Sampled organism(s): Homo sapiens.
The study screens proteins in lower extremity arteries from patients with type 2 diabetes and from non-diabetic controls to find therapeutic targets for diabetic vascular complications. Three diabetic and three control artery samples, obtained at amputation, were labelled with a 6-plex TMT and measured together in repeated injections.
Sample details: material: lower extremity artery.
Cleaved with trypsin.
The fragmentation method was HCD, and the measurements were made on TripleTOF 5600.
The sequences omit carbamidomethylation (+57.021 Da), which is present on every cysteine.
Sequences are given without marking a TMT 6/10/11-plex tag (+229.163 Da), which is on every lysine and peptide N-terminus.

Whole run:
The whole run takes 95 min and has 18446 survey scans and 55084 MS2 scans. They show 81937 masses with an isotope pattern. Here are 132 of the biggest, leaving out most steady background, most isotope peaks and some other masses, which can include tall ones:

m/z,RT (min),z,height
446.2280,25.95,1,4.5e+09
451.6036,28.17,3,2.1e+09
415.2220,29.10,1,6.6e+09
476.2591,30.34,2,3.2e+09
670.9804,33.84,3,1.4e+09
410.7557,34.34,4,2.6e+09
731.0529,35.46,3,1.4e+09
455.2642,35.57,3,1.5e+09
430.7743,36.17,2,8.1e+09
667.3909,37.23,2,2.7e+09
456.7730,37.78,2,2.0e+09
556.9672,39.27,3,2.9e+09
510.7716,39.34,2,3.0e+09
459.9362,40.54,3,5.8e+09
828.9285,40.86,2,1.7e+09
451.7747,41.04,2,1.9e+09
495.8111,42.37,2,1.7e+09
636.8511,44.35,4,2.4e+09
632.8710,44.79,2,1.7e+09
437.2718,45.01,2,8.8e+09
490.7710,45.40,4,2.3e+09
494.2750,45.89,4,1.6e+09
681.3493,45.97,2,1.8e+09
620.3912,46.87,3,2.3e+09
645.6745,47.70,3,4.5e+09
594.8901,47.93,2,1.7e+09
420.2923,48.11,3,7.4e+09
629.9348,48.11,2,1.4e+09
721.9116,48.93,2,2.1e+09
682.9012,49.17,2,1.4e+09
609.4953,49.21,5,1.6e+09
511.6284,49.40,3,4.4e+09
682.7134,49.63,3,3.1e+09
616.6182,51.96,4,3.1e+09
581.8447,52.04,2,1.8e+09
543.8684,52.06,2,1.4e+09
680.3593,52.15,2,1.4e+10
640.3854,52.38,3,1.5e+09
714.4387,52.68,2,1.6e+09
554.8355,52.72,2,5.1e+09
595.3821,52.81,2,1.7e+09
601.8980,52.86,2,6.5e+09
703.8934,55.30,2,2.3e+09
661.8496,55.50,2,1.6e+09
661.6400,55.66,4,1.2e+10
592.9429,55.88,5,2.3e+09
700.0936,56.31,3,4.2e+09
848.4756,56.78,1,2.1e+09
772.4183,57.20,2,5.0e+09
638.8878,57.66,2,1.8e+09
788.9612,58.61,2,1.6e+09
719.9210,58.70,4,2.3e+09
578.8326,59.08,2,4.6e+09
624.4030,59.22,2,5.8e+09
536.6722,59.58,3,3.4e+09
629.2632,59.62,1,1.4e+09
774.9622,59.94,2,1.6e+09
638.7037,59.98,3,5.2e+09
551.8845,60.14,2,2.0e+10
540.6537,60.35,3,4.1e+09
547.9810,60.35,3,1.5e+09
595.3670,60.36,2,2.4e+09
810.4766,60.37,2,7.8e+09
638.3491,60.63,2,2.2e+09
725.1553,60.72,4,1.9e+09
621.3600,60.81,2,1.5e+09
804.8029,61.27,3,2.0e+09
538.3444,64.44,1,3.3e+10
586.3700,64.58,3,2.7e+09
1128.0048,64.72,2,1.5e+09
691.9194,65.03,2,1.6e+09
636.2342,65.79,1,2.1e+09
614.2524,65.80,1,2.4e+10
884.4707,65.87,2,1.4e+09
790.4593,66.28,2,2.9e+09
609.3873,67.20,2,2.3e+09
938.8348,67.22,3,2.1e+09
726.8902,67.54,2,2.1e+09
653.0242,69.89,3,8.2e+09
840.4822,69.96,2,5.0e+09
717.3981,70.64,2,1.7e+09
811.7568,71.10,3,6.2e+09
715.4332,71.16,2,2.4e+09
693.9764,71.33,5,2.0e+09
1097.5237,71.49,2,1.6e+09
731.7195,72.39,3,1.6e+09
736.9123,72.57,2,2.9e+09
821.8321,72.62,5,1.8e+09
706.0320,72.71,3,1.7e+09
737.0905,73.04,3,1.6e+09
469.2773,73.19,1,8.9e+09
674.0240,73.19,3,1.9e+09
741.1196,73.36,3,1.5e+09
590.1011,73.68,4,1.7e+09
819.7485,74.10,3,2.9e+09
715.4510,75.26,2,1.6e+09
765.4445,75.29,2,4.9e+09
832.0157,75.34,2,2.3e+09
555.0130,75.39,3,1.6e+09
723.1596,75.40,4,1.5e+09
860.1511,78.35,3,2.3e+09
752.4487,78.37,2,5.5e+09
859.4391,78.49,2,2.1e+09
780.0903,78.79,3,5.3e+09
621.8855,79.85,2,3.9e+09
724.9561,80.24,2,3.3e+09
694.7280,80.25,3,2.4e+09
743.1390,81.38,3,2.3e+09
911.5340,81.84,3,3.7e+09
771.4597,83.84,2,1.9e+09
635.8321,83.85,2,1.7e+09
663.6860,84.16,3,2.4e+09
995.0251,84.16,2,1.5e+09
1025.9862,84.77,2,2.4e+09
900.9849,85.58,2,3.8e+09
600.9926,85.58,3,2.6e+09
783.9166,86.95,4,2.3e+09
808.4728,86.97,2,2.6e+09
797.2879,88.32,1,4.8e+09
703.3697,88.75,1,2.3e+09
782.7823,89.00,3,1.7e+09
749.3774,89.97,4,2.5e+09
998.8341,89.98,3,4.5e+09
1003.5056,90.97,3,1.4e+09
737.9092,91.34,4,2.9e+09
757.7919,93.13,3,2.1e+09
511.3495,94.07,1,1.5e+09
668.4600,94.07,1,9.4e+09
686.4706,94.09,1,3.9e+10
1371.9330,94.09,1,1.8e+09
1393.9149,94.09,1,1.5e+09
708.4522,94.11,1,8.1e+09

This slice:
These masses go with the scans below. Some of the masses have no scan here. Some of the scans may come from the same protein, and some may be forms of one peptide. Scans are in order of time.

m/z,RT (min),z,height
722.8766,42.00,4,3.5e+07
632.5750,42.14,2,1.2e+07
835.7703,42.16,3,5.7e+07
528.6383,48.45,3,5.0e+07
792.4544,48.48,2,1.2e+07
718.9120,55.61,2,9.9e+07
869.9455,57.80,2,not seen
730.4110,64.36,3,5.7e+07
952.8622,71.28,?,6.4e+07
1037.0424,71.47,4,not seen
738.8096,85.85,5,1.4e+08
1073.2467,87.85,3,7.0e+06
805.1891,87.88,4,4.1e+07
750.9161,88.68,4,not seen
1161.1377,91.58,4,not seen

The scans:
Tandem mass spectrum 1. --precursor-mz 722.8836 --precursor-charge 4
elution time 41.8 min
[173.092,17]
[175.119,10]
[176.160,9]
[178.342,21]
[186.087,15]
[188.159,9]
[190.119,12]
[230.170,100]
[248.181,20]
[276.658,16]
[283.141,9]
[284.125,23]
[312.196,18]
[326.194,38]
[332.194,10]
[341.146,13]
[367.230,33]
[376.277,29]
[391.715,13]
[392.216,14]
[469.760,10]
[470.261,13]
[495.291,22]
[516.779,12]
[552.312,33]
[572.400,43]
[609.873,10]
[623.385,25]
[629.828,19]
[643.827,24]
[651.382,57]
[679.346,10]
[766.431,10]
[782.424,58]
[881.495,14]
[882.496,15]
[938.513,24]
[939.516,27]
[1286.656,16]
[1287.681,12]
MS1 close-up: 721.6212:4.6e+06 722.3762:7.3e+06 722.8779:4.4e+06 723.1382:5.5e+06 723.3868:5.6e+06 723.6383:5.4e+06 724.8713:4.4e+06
Ion assignments: cleaved tag = 230.170, y_3 = 572.400, y_1 = 376.277, b_9^2 = 643.827, b_9 = 1286.656, b_6-18 = 882.496, y_9^2 = 766.431, y_6^2 = 609.873, b_10^2 = 679.346
Best hit: NLREGTCPEAPTDECKPVK
Conf.: very likely
From: Serotransferrin (TF, P02787)

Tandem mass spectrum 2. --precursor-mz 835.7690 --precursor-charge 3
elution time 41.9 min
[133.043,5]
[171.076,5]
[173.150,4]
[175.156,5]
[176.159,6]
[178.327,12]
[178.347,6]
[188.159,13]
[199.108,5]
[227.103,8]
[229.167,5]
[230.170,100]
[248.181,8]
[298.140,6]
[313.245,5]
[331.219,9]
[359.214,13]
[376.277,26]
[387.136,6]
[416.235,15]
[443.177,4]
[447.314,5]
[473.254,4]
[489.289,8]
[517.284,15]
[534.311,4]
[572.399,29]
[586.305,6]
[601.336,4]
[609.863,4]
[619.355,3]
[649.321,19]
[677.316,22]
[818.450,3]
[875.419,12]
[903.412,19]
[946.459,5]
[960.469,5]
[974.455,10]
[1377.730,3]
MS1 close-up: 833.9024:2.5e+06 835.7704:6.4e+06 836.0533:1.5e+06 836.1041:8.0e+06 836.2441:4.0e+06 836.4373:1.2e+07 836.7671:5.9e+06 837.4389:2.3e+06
Ion assignments: cleaved tag = 230.170, y_3 = 572.399, y_1 = 376.277, b_4 = 677.316, b_6 = 903.412, a_4 = 649.321, b_3 = 517.284, b_2 = 416.235, b_1 = 359.214, a_6 = 875.419, b_7 = 974.455, a_1 = 331.219, a_3 = 489.289, internal CPE = 387.136, internal PEA = 298.140, internal PTDECK = 960.469, a_7 = 946.459, imm(C(cam)) = 133.043, internal PTDE = 443.177
Best hit: EGTCPEAPTDECKPVK
Conf.: near certain
From: Serotransferrin (TF, P02787)

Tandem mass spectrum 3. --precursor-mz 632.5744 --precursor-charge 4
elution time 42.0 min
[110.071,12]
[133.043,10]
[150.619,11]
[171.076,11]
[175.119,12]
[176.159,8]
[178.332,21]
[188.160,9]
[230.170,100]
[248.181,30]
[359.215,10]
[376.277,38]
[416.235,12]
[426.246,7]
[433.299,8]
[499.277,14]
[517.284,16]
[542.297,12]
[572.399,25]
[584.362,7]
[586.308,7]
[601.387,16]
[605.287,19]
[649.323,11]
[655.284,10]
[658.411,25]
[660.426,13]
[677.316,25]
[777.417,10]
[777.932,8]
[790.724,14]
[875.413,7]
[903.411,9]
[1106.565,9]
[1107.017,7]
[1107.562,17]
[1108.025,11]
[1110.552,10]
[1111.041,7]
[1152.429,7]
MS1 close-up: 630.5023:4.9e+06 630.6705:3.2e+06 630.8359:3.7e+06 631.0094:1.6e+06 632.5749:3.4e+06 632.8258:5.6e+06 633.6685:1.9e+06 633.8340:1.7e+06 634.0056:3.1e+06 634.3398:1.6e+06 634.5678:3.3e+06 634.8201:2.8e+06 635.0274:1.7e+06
Relative to scan 2, the neutral mass is about 21.98 Da heavier. Shared peaks include that scan's b_1, b_2, b_3, b_4, b_6, y_1 and y_3.
Ion assignments: cleaved tag = 230.170, y_1 = 376.277, b_4 = 677.316, y_3 = 572.399, b_3 = 517.284, b_3-18 = 499.277, y_10^3 = 542.297, b_2 = 416.235, a_4 = 649.323, b_1 = 359.215, imm(C(cam)) = 133.043, b_6 = 903.411, a_6 = 875.413
Best hit: EGTCPEAPTDECKPVK with a sodium ion in place of a proton (+21.982 Da) (unlocalised)
Conf.: very likely
From: Serotransferrin (TF, P02787)

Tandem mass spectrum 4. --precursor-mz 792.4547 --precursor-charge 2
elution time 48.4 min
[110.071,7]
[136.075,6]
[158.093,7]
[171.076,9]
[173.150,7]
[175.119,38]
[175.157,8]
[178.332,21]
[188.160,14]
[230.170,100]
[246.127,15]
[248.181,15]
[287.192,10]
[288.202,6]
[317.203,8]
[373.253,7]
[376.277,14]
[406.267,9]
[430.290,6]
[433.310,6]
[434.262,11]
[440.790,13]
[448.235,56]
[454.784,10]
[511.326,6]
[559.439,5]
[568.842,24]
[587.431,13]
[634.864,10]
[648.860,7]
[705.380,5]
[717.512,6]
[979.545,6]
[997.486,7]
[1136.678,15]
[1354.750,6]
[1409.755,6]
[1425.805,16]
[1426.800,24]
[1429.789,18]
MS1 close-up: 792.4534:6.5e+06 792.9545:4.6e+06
Ion assignments: cleaved tag = 230.170, y_3 = 448.235, y_1 = 175.119, b_6^2 = 568.842, b_6 = 1136.678, b_1 = 587.431, b_4^2 = 454.784, y_8 = 997.486, y_1-17 = 158.093, b_7^2 = 648.860, b_5^2 = 511.326, y_2 = 288.202, a_3 = 717.512, imm(Y) = 136.075, a_1 = 559.439
Best hit: KASYLDCIR
Conf.: near certain
From: Serotransferrin (TF, P02787)

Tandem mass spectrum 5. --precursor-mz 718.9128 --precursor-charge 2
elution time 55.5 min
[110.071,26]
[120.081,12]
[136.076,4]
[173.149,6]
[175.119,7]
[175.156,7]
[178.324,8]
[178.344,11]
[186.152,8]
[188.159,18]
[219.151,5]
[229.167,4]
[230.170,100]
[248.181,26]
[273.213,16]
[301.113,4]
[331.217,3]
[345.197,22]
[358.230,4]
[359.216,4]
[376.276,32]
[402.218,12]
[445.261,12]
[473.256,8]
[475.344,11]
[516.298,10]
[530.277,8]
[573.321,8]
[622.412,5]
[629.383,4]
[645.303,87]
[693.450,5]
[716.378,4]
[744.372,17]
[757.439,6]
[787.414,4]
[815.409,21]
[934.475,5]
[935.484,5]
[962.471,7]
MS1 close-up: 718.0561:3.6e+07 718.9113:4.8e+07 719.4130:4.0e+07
Ion assignments: cleaved tag = 230.170, b_5 = 645.303, y_1 = 376.276, b_1 = 345.197, b_7 = 815.409, b_6 = 744.372, b_2 = 402.218, imm(F) = 120.081, a_3 = 445.261, y_2 = 475.344, b_3 = 473.256, b_4 = 530.277, b_8 = 962.471, y_4 = 693.450, y_3 = 622.412, internal GAGD = 301.113, a_6 = 716.378, a_7 = 787.414
Best hit: DGAGDVAFVK
Conf.: near certain
From: Serotransferrin (TF, P02787)

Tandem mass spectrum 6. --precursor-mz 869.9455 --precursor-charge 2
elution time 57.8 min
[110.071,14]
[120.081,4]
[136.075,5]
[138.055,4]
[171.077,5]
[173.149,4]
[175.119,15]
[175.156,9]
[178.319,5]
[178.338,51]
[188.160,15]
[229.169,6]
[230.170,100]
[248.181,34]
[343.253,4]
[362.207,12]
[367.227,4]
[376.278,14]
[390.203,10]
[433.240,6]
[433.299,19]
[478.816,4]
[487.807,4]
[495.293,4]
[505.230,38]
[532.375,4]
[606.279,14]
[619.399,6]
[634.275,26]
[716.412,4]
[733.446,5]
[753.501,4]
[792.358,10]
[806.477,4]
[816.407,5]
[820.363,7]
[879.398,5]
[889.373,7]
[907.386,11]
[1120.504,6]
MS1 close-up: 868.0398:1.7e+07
Ion assignments: cleaved tag = 230.170, b_2 = 505.230, b_3 = 634.275, y_2 = 433.299, a_3 = 606.279, y_1 = 376.278, a_1 = 362.207, b_5 = 907.386, b_1 = 390.203, a_4 = 792.358, b_4 = 820.363, b_5-18 = 889.373, y_4 = 619.399, b_7 = 1120.504, a_5 = 879.398, y_5 = 733.446, y_3 = 532.375, y_5^2 = 367.227, y_5-17 = 716.412
Best hit: CDEWSVNSVGK
Conf.: near certain
From: Serotransferrin (TF, P02787)

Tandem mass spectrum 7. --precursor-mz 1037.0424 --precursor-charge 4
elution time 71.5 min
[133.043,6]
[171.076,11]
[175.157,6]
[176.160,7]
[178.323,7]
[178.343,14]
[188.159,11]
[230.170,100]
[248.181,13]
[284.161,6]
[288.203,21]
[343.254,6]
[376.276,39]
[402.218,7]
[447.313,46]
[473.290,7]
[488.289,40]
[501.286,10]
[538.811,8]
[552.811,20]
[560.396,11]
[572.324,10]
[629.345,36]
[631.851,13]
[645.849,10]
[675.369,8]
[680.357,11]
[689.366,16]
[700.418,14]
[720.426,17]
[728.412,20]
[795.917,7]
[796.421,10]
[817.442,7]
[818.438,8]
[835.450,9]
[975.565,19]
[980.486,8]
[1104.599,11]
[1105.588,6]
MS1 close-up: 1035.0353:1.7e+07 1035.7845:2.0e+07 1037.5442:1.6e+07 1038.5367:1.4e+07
Ion assignments: cleaved tag = 230.170, y_2 = 447.313, b_4^2 = 488.289, y_1 = 376.276, b_5^2 = 552.811, b_4 = 975.565, y_4 = 720.426, b_7^2 = 689.366, y_3 = 560.396, b_7-18^2 = 680.357, b_6^2 = 645.849, b_9^2 M+1 = 796.421, y_5 = 835.450, y_5-18 M+1 = 818.438, y_5-18 = 817.442, b_9^2 = 795.917, b_1 = 343.254, imm(C(cam)) = 133.043
Best hit: LKCDEWSVNSVGKIECVSAETTEDCIAK
Conf.: very likely
From: Serotransferrin (TF, P02787)

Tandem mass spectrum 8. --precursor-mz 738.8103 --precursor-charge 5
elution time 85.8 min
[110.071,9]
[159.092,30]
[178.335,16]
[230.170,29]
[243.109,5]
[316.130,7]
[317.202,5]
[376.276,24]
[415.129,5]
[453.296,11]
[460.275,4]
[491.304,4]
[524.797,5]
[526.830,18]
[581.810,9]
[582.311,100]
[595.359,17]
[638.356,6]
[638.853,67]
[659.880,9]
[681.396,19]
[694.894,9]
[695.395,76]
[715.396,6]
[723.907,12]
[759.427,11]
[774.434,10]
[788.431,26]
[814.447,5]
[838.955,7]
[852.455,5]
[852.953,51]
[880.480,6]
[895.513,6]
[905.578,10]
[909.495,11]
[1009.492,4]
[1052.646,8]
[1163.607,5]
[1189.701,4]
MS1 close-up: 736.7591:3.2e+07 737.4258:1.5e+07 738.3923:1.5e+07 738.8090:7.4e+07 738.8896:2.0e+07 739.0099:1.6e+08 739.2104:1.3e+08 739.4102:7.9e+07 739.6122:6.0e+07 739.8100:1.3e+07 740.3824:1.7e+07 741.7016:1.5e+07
Ion assignments: b_7^2 = 582.311, b_9^2 = 695.395, b_8^2 = 638.853, b_11^2 = 852.953, imm(W) = 159.092, cleaved tag = 230.170, b_10^2 = 788.431, y_1 = 376.276, y_5^2 = 526.830, y_6^2 = 595.359, y_8^2 = 723.907, b_12^2 = 909.495, y_4^2 = 453.296, y_9^2 = 759.427, y_4 = 905.578, imm(H) = 110.071, y_7^2 = 659.880, y_5 = 1052.646, internal WE = 316.130, y_8-17^2 = 715.396, y_11^2 = 880.480, y_10-18^2 = 814.447, internal NQ = 243.109, b_7 = 1163.607, b_6^2 = 524.797, b_1 = 317.202, y_2 = 491.304, b_5^2 = 460.275, y_6 = 1189.701
Best hit: SMGGKEDLIWELLNQAQEHFGKDK
Conf.: near certain
From: Serotransferrin (TF, P02787)

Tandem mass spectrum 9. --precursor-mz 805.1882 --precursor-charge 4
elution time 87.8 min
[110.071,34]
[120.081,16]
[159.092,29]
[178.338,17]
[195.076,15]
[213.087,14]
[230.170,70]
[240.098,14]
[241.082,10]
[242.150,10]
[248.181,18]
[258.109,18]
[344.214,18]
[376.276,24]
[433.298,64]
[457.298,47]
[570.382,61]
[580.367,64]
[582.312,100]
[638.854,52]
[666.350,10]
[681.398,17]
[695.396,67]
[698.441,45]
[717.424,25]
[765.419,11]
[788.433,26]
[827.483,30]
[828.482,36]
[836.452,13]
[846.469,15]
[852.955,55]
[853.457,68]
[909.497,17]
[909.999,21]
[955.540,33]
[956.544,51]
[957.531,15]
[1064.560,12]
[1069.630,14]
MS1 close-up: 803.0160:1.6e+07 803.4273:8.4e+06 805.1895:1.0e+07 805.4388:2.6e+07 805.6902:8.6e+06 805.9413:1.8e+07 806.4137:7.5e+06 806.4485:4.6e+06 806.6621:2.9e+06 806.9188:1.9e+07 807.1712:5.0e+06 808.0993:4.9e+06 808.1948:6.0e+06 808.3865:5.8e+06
Against scan 8, this peptide measures about 472.29 Da lighter. The peaks in common include scan 8's b_7^2, b_8^2, b_9^2, b_10^2, b_11^2, b_12^2 and y_1. Shifted by that mass: scan 8's y_4 to 433.298 (y_2 here), y_5 to 580.367 (y_3 here), y_6 to 717.424 (y_4 here).
Ion assignments: b_7^2 = 582.312, cleaved tag = 230.170, b_11^2 M+1 = 853.457, b_9^2 = 695.396, y_3 = 580.367, y_2 = 433.298, b_11^2 = 852.955, b_8^2 = 638.854, imm(H) = 110.071, imm(W) = 159.092, b_10^2 = 788.433, y_4 = 717.424, y_1 = 376.276, b_12^2 M+1 = 909.999, internal QE = 258.109, b_12^2 = 909.497, imm(F) = 120.081, b_13-17^2 = 957.531, y_5 = 846.469, internal QE-18 = 240.098
Best hit: SMGGKEDLIWELLNQAQEHFGK
Conf.: near certain
From: Serotransferrin (TF, P02787)

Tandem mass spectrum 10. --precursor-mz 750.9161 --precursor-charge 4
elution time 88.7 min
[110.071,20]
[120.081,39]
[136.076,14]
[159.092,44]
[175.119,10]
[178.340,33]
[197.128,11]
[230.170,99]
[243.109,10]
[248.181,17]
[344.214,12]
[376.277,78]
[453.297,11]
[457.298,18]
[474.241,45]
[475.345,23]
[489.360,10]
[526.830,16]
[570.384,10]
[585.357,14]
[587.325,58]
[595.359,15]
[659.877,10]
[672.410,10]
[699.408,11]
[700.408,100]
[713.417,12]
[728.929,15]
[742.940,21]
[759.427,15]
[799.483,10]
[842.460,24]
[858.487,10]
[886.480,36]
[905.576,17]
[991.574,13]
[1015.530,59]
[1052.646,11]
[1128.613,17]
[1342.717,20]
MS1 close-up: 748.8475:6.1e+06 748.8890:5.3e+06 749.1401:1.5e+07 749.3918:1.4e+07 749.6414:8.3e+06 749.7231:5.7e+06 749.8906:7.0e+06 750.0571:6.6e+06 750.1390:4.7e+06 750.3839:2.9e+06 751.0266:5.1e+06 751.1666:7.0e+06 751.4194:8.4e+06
Against scan 8, the neutral mass is about 689.38 Da lighter. The peaks in common include that scan's y_1, y_4, y_4^2, y_5, y_5^2, y_6^2, y_7^2 and y_9^2.
Ion assignments: b_4 = 700.408, cleaved tag = 230.170, y_1 = 376.277, b_6 = 1015.530, b_3 = 587.325, b_2 = 474.241, imm(W) = 159.092, imm(F) = 120.081, b_5 = 886.480, imm(H) = 110.071, y_4 = 905.576, b_7 = 1128.613, y_5^2 = 526.830, y_6^2 = 595.359, y_9^2 = 759.427, y_5 = 1052.646, y_4^2 = 453.297, a_4 = 672.410, y_7^2 = 659.877, a_5 = 858.487, internal NQ = 243.109
Best hit: EDLIWELLNQAQEHFGKDK
Conf.: near certain
From: Serotransferrin (TF, P02787)

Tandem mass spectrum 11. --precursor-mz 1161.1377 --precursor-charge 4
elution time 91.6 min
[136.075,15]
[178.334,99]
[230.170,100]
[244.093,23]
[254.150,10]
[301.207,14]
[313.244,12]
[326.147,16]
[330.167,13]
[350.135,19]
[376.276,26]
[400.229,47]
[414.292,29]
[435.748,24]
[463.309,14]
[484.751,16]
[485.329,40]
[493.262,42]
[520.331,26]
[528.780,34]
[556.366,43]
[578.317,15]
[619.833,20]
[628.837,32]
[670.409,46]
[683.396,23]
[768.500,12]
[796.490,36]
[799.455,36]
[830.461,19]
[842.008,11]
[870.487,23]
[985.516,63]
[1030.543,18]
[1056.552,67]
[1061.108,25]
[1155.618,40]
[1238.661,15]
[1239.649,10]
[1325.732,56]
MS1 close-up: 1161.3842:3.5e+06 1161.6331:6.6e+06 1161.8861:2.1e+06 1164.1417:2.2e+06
Ion assignments: cleaved tag = 230.170, b_9 = 1056.552, b_8 = 985.516, y_10 = 1325.732, b_5 = 670.409, b_4 = 556.366, b_10 = 1155.618, b_3 = 485.329, internal PNNLK = 796.490, b_6 = 799.455, b_2 = 414.292, y_1 = 376.276, y_3 = 520.331, y_15^2 = 1061.108, internal NE = 244.093, y_4 = 683.396, b_7 = 870.487, internal YDA = 350.135, y_5 = 830.461, y_7 = 1030.543, internal PNN = 326.147, imm(Y) = 136.075, b_11-18 = 1238.661, y_2 = 463.309, b_1 = 301.207, internal TLD = 330.167, b_11-17 = 1239.649
Best hit: AIAANEADAVTLDAGLVYDAYLAPNNLKPVVAEFYGSK
Conf.: near certain
From: Serotransferrin (TF, P02787)

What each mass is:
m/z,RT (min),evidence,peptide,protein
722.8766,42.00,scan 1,NLREGTCPEAPTDECKPVK,TF
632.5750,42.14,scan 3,EGTCPEAPTDECKPVK with a sodium ion in place of a proton (+21.982 Da); the site is not settled,TF
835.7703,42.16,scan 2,EGTCPEAPTDECKPVK,TF
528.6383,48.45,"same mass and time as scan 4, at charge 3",KASYLDCIR,TF
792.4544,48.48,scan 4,KASYLDCIR,TF
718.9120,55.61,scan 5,DGAGDVAFVK,TF
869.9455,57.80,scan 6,CDEWSVNSVGK,TF
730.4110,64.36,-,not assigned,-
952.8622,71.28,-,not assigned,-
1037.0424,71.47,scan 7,LKCDEWSVNSVGKIECVSAETTEDCIAK,TF
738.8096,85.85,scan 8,SMGGKEDLIWELLNQAQEHFGKDK,TF
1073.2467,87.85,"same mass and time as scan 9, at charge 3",SMGGKEDLIWELLNQAQEHFGK,TF
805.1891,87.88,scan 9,SMGGKEDLIWELLNQAQEHFGK,TF
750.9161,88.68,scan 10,EDLIWELLNQAQEHFGKDK,TF
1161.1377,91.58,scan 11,AIAANEADAVTLDAGLVYDAYLAPNNLKPVVAEFYGSK,TF

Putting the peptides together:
- Scans 1, 2, 3, 4, 5, 6, 7, 8, 9, 10 and 11: 10 peptides of Serotransferrin (TF, P02787). These scans cover residues 61-107, 216-225, 274-297, 344-362 and 372-399 of its 698 residues.